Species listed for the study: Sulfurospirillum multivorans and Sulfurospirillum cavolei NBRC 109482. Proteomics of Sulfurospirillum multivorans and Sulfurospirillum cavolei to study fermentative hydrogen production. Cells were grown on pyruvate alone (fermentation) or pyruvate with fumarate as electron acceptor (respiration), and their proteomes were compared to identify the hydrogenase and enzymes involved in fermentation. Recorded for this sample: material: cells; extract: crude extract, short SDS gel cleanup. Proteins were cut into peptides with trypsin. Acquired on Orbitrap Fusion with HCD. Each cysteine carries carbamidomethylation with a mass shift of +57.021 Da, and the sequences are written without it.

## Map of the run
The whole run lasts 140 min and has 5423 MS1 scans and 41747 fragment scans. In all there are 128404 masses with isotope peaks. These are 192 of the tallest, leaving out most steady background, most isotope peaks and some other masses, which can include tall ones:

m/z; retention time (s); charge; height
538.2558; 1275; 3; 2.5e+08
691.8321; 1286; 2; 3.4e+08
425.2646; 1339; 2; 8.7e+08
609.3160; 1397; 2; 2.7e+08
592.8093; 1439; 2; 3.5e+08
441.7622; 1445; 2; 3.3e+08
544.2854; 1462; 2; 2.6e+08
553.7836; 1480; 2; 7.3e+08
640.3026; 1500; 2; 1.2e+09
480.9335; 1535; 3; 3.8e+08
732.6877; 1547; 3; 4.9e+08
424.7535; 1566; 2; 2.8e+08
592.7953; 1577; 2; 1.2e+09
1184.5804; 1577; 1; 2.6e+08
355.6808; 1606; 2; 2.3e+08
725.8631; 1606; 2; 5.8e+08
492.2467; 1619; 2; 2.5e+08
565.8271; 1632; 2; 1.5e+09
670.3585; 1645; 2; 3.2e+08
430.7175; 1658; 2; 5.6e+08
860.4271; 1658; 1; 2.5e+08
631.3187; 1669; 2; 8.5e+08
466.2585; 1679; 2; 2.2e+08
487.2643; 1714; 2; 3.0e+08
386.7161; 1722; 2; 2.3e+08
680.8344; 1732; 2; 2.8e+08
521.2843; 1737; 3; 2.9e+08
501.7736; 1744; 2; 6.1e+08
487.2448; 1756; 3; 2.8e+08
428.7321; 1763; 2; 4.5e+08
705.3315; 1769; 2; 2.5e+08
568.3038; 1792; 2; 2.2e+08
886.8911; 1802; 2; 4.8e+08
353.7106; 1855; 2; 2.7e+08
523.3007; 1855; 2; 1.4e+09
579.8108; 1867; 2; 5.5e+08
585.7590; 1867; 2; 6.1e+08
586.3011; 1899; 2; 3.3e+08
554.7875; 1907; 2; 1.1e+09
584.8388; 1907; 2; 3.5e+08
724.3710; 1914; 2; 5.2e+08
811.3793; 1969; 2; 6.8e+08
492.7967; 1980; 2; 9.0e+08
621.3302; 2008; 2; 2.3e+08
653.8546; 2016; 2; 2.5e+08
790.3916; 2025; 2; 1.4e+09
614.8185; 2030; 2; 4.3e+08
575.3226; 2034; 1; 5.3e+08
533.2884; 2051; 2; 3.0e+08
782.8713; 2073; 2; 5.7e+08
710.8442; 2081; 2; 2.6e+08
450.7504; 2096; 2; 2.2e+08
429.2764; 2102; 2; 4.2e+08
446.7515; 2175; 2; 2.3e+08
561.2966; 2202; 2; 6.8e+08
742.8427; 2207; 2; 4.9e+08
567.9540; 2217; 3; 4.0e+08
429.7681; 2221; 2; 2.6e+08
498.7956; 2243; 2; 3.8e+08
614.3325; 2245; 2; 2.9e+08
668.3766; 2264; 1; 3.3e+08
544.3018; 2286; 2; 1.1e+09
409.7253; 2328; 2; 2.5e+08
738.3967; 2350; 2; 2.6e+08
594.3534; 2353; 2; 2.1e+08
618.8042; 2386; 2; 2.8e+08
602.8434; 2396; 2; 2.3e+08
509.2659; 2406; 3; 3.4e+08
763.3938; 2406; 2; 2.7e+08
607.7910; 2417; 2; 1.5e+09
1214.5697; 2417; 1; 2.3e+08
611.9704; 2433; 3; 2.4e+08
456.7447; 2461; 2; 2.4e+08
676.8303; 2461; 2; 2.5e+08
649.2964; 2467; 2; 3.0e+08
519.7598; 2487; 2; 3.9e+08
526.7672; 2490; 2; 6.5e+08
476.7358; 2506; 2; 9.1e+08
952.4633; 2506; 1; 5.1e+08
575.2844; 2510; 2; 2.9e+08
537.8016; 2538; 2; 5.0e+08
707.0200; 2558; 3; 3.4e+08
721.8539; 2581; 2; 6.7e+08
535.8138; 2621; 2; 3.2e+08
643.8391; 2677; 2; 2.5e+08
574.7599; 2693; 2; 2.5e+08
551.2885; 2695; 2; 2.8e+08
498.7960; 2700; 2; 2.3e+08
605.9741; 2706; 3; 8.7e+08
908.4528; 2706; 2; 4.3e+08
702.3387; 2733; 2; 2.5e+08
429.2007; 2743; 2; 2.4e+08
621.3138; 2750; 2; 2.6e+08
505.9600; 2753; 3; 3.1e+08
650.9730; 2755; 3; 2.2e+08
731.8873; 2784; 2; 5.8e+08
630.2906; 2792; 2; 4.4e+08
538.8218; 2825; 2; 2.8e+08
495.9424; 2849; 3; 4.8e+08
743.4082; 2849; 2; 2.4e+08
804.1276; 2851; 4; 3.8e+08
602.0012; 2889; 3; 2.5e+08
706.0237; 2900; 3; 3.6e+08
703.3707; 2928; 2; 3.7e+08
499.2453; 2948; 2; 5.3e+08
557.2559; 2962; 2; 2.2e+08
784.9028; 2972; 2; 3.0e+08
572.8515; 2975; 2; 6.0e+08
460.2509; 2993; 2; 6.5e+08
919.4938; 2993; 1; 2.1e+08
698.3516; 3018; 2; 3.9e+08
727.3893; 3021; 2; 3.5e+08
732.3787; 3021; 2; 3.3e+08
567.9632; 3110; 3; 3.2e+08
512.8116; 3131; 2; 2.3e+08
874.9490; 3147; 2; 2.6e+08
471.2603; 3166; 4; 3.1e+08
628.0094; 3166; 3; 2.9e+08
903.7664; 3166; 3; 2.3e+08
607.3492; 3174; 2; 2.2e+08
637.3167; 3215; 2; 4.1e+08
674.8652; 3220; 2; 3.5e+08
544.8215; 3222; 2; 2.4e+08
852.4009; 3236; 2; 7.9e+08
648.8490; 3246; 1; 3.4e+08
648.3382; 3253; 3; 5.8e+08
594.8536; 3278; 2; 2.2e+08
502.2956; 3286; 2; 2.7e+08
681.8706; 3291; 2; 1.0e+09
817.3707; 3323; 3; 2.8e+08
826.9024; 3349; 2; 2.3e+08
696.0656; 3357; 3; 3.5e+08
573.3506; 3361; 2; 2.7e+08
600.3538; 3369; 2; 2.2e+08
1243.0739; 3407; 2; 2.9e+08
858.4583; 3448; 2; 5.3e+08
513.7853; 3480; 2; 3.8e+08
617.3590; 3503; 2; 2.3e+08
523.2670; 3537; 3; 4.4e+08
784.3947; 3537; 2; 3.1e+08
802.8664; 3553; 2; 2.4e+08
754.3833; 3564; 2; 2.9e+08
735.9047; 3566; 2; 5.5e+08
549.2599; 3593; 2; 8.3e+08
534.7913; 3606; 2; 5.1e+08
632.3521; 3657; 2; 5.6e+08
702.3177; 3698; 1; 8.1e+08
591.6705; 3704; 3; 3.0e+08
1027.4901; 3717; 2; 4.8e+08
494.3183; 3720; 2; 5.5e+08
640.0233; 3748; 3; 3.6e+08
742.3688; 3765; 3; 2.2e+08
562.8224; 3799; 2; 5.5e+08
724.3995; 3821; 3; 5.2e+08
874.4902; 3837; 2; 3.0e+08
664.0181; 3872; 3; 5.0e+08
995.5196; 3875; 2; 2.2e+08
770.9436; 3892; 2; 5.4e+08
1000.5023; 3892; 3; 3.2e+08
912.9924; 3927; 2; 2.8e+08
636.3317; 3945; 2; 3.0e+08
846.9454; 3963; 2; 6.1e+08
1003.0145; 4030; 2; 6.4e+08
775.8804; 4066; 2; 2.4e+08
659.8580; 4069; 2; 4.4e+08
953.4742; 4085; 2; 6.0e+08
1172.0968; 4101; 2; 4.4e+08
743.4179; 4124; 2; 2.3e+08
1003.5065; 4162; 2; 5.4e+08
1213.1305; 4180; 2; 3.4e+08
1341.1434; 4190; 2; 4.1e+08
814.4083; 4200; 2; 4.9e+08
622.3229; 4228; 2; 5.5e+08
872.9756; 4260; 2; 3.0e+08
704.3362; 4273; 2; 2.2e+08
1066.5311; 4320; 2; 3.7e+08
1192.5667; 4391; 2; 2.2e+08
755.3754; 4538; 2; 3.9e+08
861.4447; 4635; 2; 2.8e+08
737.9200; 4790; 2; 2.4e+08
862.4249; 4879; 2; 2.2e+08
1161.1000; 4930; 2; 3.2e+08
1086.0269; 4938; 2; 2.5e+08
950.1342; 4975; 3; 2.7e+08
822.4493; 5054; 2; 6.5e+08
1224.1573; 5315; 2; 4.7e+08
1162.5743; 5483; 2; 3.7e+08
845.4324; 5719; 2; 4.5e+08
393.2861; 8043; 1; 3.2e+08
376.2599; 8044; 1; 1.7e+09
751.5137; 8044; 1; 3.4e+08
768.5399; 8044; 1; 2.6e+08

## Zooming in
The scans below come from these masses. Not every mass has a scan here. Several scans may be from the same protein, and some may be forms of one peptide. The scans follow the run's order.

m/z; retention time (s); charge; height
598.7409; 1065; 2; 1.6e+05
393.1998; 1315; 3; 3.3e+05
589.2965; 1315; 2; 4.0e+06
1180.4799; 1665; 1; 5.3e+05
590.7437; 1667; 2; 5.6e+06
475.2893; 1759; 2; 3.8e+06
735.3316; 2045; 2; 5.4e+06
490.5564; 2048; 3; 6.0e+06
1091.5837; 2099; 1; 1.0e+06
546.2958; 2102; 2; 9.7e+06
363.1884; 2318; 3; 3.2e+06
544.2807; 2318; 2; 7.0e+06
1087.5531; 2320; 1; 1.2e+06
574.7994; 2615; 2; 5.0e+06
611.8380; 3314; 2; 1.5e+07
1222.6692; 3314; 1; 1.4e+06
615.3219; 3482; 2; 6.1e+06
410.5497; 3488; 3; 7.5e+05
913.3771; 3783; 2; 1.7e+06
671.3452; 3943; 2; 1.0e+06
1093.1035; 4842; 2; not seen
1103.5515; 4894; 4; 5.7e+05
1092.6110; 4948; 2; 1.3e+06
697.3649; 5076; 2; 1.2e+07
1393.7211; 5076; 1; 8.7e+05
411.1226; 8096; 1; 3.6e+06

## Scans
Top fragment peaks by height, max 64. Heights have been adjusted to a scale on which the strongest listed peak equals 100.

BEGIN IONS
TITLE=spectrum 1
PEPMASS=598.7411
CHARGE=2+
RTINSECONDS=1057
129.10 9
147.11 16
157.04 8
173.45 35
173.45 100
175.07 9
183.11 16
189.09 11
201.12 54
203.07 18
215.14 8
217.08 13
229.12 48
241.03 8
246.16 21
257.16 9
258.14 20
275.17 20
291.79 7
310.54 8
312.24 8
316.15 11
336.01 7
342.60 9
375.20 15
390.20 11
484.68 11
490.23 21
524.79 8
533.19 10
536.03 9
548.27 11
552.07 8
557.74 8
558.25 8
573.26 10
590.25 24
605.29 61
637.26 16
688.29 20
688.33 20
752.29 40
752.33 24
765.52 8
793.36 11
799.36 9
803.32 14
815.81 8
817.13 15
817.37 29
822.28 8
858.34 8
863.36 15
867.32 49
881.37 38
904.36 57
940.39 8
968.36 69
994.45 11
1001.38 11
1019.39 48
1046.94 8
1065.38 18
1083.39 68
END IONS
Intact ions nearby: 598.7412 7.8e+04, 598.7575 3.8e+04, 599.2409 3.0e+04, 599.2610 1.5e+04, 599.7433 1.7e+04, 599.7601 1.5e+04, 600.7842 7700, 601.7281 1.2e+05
Explained peaks: {"246.16": "y2", "375.20": "y3", "490.23": "y4", "637.26": "y5", "752.29": "y6", "867.32": "y7", "968.36": "y8", "484.68": "y8++", "1083.39": "y9", "229.12": "b2", "822.28": "b7", "573.26": "y5-CH4SO", "688.29": "y6-CH4SO", "803.32": "y7-CH4SO", "904.36": "y8-CH4SO", "1019.39": "y9-CH4SO", "1065.38": "y9-H2O", "533.19": "y9-H2O++", "201.12": "a2"}
Possible sequences: {"IDTDDM(+15.99)DEAR": "99%"}

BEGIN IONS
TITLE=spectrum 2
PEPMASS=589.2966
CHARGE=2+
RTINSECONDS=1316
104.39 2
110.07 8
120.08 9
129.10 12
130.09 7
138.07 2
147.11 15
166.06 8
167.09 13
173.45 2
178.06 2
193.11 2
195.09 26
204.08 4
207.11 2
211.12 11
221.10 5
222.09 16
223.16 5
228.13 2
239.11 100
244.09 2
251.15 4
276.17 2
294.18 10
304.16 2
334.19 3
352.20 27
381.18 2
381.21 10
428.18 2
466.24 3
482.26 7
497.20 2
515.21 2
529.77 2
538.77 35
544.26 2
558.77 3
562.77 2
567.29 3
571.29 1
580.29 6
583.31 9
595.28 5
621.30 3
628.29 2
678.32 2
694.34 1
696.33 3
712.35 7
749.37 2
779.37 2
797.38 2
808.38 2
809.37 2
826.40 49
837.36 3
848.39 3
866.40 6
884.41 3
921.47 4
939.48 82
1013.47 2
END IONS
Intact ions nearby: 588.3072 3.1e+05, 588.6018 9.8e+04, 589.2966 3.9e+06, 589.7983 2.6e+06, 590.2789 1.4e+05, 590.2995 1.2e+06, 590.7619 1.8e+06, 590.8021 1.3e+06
Explained peaks: {"147.11": "y1", "294.18": "y2", "381.21": "y3", "482.26": "y4", "583.31": "y5", "712.35": "y6", "826.40": "y7", "939.48": "y8", "538.77": "y9++", "239.11": "b2", "352.20": "b3", "466.24": "b4", "595.28": "b5", "696.33": "b6", "797.38": "b7", "884.41": "b8", "129.10": "y1-H2O", "130.09": "y1-NH3", "276.17": "y2-H2O", "694.34": "y6-H2O", "808.38": "y7-H2O", "809.37": "y7-NH3", "921.47": "y8-H2O", "529.77": "y9-H2O++", "221.10": "b2-H2O", "334.19": "b3-H2O", "678.32": "b6-H2O", "779.37": "b7-H2O", "866.40": "b8-H2O", "1013.47": "b9-H2O", "211.12": "a2", "567.29": "a5", "580.29": "p-H2O++", "223.16": "internal HI-CO", "228.13": "internal IN", "244.09": "internal NE", "251.15": "internal HI", "110.07": "immonium H", "120.08": "immonium F"}
Possible sequences: {"THINETTSFK": "99%"}

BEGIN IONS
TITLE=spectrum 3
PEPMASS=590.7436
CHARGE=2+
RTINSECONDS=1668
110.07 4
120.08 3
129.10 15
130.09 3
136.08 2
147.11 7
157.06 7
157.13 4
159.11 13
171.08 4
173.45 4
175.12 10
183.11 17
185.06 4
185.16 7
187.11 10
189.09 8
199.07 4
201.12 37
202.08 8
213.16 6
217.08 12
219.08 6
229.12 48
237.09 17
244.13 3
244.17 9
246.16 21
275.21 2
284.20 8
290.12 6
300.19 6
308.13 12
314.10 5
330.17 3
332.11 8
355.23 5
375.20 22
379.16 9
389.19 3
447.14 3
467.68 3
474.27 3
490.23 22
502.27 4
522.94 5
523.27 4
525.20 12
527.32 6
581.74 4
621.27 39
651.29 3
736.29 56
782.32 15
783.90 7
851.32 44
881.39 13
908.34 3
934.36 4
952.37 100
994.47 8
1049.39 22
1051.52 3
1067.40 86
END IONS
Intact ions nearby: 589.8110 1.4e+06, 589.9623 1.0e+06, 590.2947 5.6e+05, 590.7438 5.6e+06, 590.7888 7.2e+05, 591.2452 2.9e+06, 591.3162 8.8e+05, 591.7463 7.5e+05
Against scan 1, the neutral mass is about 15.99 Da lighter. The peaks in common include scan 1's b2, y2, y3 and y4. Moved by the same mass: that scan's y5 to 621.27, y6 to 736.29, y7 to 851.32, y8 to 952.37, y9 to 1067.40.
Explained peaks: {"175.12": "y1", "246.16": "y2", "375.20": "y3", "490.23": "y4", "621.27": "y5", "736.29": "y6", "851.32": "y7", "952.37": "y8", "1067.40": "y9", "229.12": "b2", "330.17": "b3", "934.36": "y8-H2O", "467.68": "y8-H2O++", "1049.39": "y9-H2O", "525.20": "y9-H2O++", "201.12": "a2", "581.74": "p-H2O++", "189.09": "internal DT-CO", "199.07": "internal DT-H2O", "217.08": "internal DT", "314.10": "internal DTD-H2O", "332.11": "internal DTD", "447.14": "internal DTDD"}
Possible sequences: {"IDTDDMDEAR": "99%"}

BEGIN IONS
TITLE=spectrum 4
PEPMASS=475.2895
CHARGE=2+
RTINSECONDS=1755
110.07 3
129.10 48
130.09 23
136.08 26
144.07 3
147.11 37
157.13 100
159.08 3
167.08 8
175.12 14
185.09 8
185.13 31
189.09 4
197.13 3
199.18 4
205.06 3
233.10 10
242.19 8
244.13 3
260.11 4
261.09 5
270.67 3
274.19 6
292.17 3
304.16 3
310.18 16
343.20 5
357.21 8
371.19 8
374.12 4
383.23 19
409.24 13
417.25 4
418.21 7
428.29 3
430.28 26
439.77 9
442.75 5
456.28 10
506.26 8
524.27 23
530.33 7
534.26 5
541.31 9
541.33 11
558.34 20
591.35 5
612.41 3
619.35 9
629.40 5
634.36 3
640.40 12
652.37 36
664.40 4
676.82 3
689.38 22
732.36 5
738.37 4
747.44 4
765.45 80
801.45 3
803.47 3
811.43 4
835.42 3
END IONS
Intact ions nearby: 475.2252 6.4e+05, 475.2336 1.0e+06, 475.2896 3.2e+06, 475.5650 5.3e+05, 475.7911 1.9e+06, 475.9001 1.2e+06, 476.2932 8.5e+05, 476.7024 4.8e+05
Explained peaks: {"147.11": "y1", "310.18": "y2", "409.24": "y3", "524.27": "y4", "652.37": "y5", "765.45": "y6", "383.23": "y6++", "439.77": "y7++", "185.13": "b2", "541.33": "b5", "640.40": "b6", "803.47": "b7", "129.10": "y1-H2O", "130.09": "y1-NH3", "292.17": "y2-H2O", "506.26": "y4-H2O", "634.36": "y5-H2O", "747.44": "y6-H2O", "157.13": "a2", "612.41": "a6", "242.19": "internal LK", "244.13": "internal KD", "343.20": "internal KDV", "357.21": "internal LKD", "456.28": "internal LKDV", "136.08": "immonium Y"}
Possible sequences: {"AILKDVYK": "99%"}

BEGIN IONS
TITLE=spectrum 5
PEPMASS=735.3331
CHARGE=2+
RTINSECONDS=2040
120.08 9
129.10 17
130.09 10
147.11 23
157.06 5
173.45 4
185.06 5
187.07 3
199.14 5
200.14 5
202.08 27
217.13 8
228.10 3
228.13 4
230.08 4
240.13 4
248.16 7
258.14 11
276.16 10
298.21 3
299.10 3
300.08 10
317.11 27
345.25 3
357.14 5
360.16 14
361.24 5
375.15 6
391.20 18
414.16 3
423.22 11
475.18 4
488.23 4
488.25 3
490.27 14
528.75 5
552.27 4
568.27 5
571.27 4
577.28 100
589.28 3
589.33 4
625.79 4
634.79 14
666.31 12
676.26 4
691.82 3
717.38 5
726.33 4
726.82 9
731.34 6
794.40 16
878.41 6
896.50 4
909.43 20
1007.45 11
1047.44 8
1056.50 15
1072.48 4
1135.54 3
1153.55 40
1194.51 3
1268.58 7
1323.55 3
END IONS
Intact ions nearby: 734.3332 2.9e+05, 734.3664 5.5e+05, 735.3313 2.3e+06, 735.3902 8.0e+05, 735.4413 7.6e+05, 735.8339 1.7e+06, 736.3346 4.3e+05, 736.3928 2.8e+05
Explained peaks: {"147.11": "y1", "276.16": "y2", "423.22": "y3", "552.27": "y4", "666.31": "y5", "794.40": "y6", "909.43": "y7", "1056.50": "y8", "528.75": "y8++", "1153.55": "y9", "577.28": "y9++", "1268.58": "y10", "634.79": "y10++", "691.82": "y11++", "202.08": "b2", "317.11": "b3", "414.16": "b4", "676.26": "b6", "1047.44": "b9", "1194.51": "b10", "1323.55": "b11", "129.10": "y1-H2O", "130.09": "y1-NH3", "258.14": "y2-H2O", "1135.54": "y9-H2O", "568.27": "y9-H2O++", "625.79": "y10-H2O++", "185.06": "b2-NH3", "299.10": "b3-H2O", "300.08": "b3-NH3", "726.33": "p-H2O++", "726.82": "p-NH3++", "230.08": "internal ND", "360.16": "internal DPF", "391.20": "internal FDK", "475.18": "internal DPFD", "488.25": "internal PFDK", "731.34": "internal PFDKNE", "120.08": "immonium F"}
Possible sequences: {"SNDPFDKNEFEK": "99%"}

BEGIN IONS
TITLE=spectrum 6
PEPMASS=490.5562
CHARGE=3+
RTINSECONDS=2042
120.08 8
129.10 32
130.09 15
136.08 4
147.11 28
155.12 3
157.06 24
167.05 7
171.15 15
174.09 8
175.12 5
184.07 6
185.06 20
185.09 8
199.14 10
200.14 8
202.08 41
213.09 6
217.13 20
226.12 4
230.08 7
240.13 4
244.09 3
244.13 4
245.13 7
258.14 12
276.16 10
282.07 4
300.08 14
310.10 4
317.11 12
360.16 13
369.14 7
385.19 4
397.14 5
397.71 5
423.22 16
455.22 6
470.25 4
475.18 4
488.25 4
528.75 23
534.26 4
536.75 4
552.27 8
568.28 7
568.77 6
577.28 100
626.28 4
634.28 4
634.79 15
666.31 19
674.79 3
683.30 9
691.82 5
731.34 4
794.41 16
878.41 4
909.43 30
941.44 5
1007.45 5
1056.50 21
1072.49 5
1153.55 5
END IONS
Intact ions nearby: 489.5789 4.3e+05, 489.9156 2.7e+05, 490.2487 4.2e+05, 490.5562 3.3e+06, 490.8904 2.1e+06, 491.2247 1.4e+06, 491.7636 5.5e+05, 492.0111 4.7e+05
The same neutral mass as scan 5, in a different charge state and at about the same time. Shared peaks include that scan's y6, y7, y8, y8++, y9, y9++, y10++ and y11++.
Explained peaks: {"147.11": "y1", "276.16": "y2", "423.22": "y3", "552.27": "y4", "666.31": "y5", "794.41": "y6", "397.71": "y6++", "909.43": "y7", "455.22": "y7++", "1056.50": "y8", "528.75": "y8++", "1153.55": "y9", "577.28": "y9++", "385.19": "y9+++", "634.79": "y10++", "691.82": "y11++", "202.08": "b2", "317.11": "b3", "129.10": "y1-H2O", "130.09": "y1-NH3", "258.14": "y2-H2O", "534.26": "y4-H2O", "568.28": "y9-H2O++", "568.77": "y9-NH3++", "626.28": "y10-NH3++", "683.30": "y11-NH3++", "184.07": "b2-H2O", "185.06": "b2-NH3", "300.08": "b3-NH3", "397.14": "b4-NH3", "174.09": "a2", "185.09": "internal DP-CO", "213.09": "internal DP", "217.13": "internal PF-CO", "230.08": "internal ND", "244.09": "internal NE", "244.13": "internal DK", "245.13": "internal PF", "360.16": "internal DPF", "475.18": "internal DPFD", "488.25": "internal PFDK", "731.34": "internal PFDKNE", "120.08": "immonium F"}
Possible sequences: {"SNDPFDKNEFEK": "99%"}

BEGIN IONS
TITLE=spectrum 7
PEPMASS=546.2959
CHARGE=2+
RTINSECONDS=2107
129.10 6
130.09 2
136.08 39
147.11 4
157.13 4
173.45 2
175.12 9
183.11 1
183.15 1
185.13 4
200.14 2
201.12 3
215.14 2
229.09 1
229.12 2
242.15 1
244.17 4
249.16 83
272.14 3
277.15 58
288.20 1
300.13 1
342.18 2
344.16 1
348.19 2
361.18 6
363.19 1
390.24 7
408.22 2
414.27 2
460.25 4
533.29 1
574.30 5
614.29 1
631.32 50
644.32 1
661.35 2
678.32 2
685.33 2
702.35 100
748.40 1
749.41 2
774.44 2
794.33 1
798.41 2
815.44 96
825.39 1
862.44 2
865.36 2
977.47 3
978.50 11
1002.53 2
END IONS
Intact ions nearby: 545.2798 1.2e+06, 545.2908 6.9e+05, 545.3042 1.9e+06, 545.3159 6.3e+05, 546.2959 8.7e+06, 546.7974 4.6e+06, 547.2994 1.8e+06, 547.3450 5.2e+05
Explained peaks: {"175.12": "y1", "361.18": "y3", "460.25": "y4", "574.30": "y5", "631.32": "y6", "702.35": "y7", "815.44": "y8", "408.22": "y8++", "978.50": "y9", "277.15": "b2", "390.24": "b3", "344.16": "y3-NH3", "614.29": "y6-NH3", "685.33": "y7-NH3", "798.41": "y8-NH3", "249.16": "a2", "157.13": "internal IA-CO", "185.13": "internal IA", "242.15": "internal IAG", "342.18": "internal AGNV", "348.19": "internal YIA", "136.08": "immonium Y"}
Possible sequences: {"LYIAGNVGER": "99%"}

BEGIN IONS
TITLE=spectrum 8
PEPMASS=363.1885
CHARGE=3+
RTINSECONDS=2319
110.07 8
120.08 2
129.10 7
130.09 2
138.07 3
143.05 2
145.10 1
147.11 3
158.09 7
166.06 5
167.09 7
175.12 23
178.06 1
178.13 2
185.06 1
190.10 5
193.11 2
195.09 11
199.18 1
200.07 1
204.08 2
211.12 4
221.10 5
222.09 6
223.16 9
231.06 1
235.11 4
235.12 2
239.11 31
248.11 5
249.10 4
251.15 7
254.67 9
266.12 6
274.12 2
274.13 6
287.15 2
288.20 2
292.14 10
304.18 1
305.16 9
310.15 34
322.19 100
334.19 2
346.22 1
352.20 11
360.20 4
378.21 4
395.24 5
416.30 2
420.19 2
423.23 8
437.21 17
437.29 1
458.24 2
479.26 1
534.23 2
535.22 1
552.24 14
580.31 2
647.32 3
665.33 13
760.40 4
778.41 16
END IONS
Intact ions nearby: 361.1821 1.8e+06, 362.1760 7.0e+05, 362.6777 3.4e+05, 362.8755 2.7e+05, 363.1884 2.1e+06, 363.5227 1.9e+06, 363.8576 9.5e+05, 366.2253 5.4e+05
Explained peaks: {"175.12": "y1", "322.19": "y2", "437.21": "y3", "552.24": "y4", "665.33": "y5", "778.41": "y6", "458.24": "y7++", "310.15": "b3", "423.23": "b4", "158.09": "y1-NH3", "304.18": "y2-H2O", "305.16": "y2-NH3", "420.19": "y3-NH3", "534.23": "y4-H2O", "535.22": "y4-NH3", "647.32": "y5-H2O", "760.40": "y6-H2O", "292.14": "b3-H2O", "145.10": "a2", "395.24": "a4", "211.12": "internal TH-CO", "221.10": "internal TH-H2O", "223.16": "internal HI-CO", "231.06": "internal DD", "239.11": "internal TH", "251.15": "internal HI", "334.19": "internal THI-H2O", "352.20": "internal THI", "479.26": "internal HILD", "110.07": "immonium H", "120.08": "immonium F"}
Possible sequences: {"ATHILDDFR": "99%"}

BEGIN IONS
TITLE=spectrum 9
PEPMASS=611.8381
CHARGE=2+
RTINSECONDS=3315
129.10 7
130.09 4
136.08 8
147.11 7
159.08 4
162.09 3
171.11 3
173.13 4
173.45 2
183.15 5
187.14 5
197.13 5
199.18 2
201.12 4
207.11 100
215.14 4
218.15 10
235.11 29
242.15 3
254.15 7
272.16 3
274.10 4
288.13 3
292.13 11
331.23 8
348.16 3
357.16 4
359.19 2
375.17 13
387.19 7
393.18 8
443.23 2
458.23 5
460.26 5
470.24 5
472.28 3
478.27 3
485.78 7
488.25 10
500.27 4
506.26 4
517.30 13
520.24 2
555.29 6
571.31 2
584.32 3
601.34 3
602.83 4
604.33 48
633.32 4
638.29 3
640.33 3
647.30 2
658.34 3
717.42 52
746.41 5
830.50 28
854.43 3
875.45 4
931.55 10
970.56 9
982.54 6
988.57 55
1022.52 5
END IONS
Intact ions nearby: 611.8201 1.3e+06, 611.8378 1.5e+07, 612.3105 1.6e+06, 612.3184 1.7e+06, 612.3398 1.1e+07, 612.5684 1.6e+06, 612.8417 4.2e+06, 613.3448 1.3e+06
Explained peaks: {"147.11": "y1", "218.15": "y2", "331.23": "y3", "517.30": "y5", "604.33": "y6", "717.42": "y7", "830.50": "y8", "931.55": "y9", "988.57": "y10", "235.11": "b2", "292.13": "b3", "393.18": "b4", "506.26": "b5", "129.10": "y1-H2O", "130.09": "y1-NH3", "201.12": "y2-NH3", "500.27": "y5-NH3", "970.56": "y10-H2O", "485.78": "y10-H2O++", "375.17": "b4-H2O", "488.25": "b5-H2O", "601.34": "b6-H2O", "207.11": "a2", "478.27": "a5", "602.83": "p-H2O++", "159.08": "internal GT", "187.14": "internal TL-CO", "197.13": "internal TL-H2O", "215.14": "internal TL", "254.15": "internal GTL-H2O", "272.16": "internal GTL", "274.10": "internal SGE", "387.19": "internal ISGE"}
Possible sequences: {"SFGTLISGEIAK": "99%"}

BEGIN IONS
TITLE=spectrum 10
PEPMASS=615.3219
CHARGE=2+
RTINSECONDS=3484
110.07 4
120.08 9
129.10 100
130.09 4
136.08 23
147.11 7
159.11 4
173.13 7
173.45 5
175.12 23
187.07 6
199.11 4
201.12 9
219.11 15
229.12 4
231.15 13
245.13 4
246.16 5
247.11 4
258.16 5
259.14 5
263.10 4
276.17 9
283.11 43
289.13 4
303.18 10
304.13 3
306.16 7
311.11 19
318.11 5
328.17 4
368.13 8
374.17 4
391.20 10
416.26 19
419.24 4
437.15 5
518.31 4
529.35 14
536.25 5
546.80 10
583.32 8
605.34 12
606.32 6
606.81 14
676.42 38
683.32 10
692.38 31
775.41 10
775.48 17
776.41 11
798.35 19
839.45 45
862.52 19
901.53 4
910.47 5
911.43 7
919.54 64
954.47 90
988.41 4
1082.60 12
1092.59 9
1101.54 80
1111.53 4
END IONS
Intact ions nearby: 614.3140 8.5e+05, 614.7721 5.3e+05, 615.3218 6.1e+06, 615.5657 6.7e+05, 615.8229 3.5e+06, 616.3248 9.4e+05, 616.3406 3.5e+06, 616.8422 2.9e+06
Explained peaks: {"175.12": "y1", "306.16": "y2", "419.24": "y3", "518.31": "y4", "605.34": "y5", "303.18": "y5++", "692.38": "y6", "839.45": "y7", "954.47": "y8", "1101.54": "y9", "276.17": "b2", "391.20": "b3", "289.13": "y2-NH3", "258.16": "b2-H2O", "259.14": "b2-NH3", "374.17": "b3-NH3", "606.32": "p-H2O++", "606.81": "p-NH3++", "120.08": "immonium F"}
Possible sequences: {"KFDFSSVLMR": "99%"}

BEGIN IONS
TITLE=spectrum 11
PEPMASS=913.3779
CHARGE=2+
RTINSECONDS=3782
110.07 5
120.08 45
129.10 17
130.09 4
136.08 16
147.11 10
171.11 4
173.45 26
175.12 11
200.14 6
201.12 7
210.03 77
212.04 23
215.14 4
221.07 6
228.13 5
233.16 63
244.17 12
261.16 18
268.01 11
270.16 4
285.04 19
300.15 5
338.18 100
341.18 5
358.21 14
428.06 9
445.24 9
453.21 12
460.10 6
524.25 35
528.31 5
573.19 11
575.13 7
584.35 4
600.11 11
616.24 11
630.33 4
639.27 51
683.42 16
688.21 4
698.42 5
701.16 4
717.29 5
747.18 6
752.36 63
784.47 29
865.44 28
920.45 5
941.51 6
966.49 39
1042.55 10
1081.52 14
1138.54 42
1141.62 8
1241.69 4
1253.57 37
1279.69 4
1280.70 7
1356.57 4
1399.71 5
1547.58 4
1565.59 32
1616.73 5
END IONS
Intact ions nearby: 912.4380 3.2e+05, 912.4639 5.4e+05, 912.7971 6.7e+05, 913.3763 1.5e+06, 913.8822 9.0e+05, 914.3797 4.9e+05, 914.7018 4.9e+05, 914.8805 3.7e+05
Explained peaks: -
Possible sequences: not identified

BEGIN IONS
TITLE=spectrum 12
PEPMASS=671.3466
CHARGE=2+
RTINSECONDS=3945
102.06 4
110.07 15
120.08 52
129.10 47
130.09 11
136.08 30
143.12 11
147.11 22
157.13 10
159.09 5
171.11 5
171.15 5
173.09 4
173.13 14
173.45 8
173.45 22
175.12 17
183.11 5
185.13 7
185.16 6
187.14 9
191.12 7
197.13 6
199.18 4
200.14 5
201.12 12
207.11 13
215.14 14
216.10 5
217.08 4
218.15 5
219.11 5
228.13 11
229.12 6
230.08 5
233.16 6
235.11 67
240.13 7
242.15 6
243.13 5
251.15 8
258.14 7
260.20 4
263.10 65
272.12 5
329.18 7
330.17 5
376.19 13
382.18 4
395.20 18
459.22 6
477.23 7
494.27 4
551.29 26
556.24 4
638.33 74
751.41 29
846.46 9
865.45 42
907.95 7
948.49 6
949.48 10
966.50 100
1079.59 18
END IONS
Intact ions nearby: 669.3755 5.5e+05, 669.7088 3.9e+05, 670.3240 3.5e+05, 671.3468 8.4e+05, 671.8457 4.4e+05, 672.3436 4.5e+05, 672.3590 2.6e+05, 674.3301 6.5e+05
Explained peaks: {"175.12": "y1", "395.20": "y3", "494.27": "y4", "551.29": "y5", "638.33": "y6", "751.41": "y7", "865.45": "y8", "966.50": "y9", "1079.59": "y10", "263.10": "b2", "376.19": "b3", "477.23": "b4", "948.49": "y9-H2O", "949.48": "y9-NH3", "459.22": "b4-H2O", "235.11": "a2", "173.13": "internal LS-CO", "183.11": "internal LS-H2O", "187.14": "internal IT-CO", "197.13": "internal IT-H2O", "200.14": "internal NL-CO", "201.12": "internal LS", "215.14": "internal IT", "216.10": "internal TN", "228.13": "internal NL", "240.13": "internal LSG-H2O", "258.14": "internal LSG", "329.18": "internal ITN", "120.08": "immonium F", "136.08": "immonium Y"}
Possible sequences: {"DFITNLSGVGYR": "99%"}

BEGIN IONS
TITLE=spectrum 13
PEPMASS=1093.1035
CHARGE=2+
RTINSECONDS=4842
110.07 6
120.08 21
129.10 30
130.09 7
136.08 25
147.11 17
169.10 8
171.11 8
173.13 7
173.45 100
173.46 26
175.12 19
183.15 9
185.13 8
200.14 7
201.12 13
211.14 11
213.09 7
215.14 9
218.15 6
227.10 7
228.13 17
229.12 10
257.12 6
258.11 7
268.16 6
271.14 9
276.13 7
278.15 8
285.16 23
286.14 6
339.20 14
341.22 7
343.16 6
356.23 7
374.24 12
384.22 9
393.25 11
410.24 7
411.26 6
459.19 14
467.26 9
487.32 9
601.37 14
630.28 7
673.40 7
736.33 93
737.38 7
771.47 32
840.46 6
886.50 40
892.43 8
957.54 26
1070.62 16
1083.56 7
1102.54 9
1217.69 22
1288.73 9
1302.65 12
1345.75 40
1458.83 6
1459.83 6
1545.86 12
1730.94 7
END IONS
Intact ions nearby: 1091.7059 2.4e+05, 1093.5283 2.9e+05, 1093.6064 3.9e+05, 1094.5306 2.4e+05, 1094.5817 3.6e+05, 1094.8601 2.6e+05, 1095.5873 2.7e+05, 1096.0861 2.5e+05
Explained peaks: {"147.11": "y1", "374.24": "y3", "487.32": "y4", "601.37": "y5", "771.47": "y7", "886.50": "y8", "957.54": "y9", "1070.62": "y10", "1217.69": "y11", "1288.73": "y12", "1345.75": "y13", "1458.83": "y14", "1545.86": "y15", "1730.94": "y17", "228.13": "b2", "285.16": "b3", "384.22": "b4", "840.46": "b9", "129.10": "y1-H2O", "130.09": "y1-NH3", "356.23": "y3-H2O", "200.14": "a2", "257.12": "internal AGQ", "271.14": "internal NGV", "276.13": "internal GAF", "286.14": "internal N(+0.98)GI", "341.22": "internal INI", "120.08": "immonium F", "1459.83": "y14 13C"}
Possible sequences: {"LNGVAGQSLGAFLAN(+0.98)GININLK": "99%"}

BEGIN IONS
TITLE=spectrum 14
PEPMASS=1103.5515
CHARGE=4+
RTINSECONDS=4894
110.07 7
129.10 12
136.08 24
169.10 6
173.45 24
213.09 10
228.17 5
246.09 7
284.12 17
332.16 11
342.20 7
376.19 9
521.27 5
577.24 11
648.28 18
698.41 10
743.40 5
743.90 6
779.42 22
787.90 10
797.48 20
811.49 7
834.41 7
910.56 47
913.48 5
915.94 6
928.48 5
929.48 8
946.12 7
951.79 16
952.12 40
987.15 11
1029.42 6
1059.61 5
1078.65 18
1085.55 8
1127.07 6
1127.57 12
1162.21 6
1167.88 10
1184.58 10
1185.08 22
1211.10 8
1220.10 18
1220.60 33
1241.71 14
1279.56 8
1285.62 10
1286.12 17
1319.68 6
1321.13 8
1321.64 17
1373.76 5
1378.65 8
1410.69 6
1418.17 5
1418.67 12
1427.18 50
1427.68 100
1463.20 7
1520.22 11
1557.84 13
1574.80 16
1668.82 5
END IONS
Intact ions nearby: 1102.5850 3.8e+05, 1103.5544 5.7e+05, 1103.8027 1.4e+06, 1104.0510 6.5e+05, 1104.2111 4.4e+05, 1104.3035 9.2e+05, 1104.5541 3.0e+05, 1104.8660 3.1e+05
Explained peaks: -
Possible sequences: none found

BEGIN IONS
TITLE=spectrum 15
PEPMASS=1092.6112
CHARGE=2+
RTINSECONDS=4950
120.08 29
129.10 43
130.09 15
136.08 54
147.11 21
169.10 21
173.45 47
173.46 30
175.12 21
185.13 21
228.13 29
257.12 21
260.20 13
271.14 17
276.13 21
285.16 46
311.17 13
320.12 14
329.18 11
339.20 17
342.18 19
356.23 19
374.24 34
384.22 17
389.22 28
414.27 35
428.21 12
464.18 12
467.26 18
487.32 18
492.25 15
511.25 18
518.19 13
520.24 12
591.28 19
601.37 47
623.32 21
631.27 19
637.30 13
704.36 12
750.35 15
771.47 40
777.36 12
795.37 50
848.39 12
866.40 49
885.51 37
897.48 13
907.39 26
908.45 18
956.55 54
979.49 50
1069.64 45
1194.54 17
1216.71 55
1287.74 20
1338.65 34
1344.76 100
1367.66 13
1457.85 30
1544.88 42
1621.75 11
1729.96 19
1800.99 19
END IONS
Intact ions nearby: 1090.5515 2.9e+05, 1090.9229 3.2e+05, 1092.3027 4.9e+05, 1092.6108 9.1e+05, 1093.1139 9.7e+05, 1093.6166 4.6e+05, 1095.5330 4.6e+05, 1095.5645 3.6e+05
Compared with scan 13, the neutral mass is about 0.98 Da lighter. Recurring here: that scan's b2, b3, b4, y1, y3, y4, y5 and y7. Moved by the same mass: that scan's y8 to 885.51, y9 to 956.55, y10 to 1069.64, y11 to 1216.71, y12 to 1287.74.
Explained peaks: {"147.11": "y1", "260.20": "y2", "374.24": "y3", "487.32": "y4", "601.37": "y5", "771.47": "y7", "885.51": "y8", "956.55": "y9", "1069.64": "y10", "1216.71": "y11", "1287.74": "y12", "1344.76": "y13", "1457.85": "y14", "1544.88": "y15", "1729.96": "y17", "1800.99": "y18", "228.13": "b2", "285.16": "b3", "384.22": "b4", "897.48": "b10", "129.10": "y1-H2O", "130.09": "y1-NH3", "356.23": "y3-H2O", "623.32": "b7-NH3", "185.13": "internal LA", "257.12": "internal AGQ", "271.14": "internal NGV", "276.13": "internal GAF", "311.17": "internal QSL-H2O", "329.18": "internal QSL", "342.18": "internal NIN", "389.22": "internal LGAF", "120.08": "immonium F"}
Possible sequences: {"LNGVAGQSLGAFLANGININLK": "99%"}

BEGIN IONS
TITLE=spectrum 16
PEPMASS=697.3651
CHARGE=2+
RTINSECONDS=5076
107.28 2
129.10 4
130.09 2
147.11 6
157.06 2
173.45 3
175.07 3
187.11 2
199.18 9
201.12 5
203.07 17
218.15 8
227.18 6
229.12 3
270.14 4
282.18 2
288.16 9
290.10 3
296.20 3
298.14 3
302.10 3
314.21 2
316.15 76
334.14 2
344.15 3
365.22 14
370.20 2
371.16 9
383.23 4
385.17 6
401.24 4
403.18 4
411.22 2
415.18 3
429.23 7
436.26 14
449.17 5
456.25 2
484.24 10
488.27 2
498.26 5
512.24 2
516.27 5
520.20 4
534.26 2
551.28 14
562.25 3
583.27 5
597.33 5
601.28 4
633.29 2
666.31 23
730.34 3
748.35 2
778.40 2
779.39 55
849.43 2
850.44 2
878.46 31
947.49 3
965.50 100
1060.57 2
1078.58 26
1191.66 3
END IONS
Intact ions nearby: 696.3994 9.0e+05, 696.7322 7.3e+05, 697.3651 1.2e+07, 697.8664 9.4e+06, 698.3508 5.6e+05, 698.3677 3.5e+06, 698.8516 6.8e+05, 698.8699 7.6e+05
Explained peaks: {"147.11": "y1", "218.15": "y2", "365.22": "y3", "436.26": "y4", "551.28": "y5", "666.31": "y6", "779.39": "y7", "878.46": "y8", "965.50": "y9", "1078.58": "y10", "1191.66": "y11", "203.07": "b2", "316.15": "b3", "429.23": "b4", "516.27": "b5", "129.10": "y1-H2O", "130.09": "y1-NH3", "201.12": "y2-NH3", "534.26": "y5-NH3", "947.49": "y9-H2O", "1060.57": "y10-H2O", "298.14": "b3-H2O", "411.22": "b4-H2O", "498.26": "b5-H2O", "597.33": "b6-H2O", "175.07": "a2", "288.16": "a3", "401.24": "a4", "488.27": "a5", "187.11": "internal SV", "199.18": "internal LL-CO", "227.18": "internal LL", "229.12": "internal DL", "296.20": "internal LLS-H2O", "302.10": "internal DDA", "314.21": "internal LLS", "334.14": "internal DAF", "344.15": "internal IDD", "415.18": "internal IDDA", "449.17": "internal DDAF"}
Possible sequences: {"SDLLSVIDDAFAK": "99%"}

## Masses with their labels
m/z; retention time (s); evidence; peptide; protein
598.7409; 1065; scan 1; IDTDDM(+15.99)DEAR; gltB
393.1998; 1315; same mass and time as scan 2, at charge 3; THINETTSFK; gltB
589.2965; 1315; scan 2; THINETTSFK; gltB
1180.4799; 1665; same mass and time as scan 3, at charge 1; IDTDDMDEAR; gltB
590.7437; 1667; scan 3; IDTDDMDEAR; gltB
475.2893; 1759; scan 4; AILKDVYK; gltB
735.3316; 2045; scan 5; SNDPFDKNEFEK; gltB
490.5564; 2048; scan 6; SNDPFDKNEFEK; gltB
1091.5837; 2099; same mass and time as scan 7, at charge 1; LYIAGNVGER; gltB
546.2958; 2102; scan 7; LYIAGNVGER; gltB
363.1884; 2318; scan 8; ATHILDDFR; gltB
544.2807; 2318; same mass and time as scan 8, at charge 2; ATHILDDFR; gltB
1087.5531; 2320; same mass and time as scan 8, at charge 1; ATHILDDFR; gltB
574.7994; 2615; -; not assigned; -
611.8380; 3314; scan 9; SFGTLISGEIAK; gltB
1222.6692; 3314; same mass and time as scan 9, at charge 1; SFGTLISGEIAK; gltB
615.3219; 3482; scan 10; KFDFSSVLMR; gltB
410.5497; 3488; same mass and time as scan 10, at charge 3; KFDFSSVLMR; gltB
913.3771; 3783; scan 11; not assigned; -
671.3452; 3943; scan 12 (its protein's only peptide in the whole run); DFITNLSGVGYR; Two-component regulator (A0AA86DZ06) (rests on one peptide)
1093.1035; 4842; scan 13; LNGVAGQSLGAFLAN(+0.98)GININLK; gltB
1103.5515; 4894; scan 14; not assigned; -
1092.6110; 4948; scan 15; LNGVAGQSLGAFLANGININLK; gltB
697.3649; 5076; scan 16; SDLLSVIDDAFAK; gltB
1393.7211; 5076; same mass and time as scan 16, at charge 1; SDLLSVIDDAFAK; gltB
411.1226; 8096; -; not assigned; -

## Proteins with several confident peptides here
- Scans 1, 2, 3, 4, 5, 6, 7, 8, 9, 10, 13, 15 and 16: 10 peptides of Glutamate synthase [NADPH] large chain (gltB, A0AA86DZ09). These scans cover residues 1170-1192, 1203-1222, 1243-1254, 1270-1291, 1334-1343, 1413-1422 and 1431-1449 of its 1474 residues.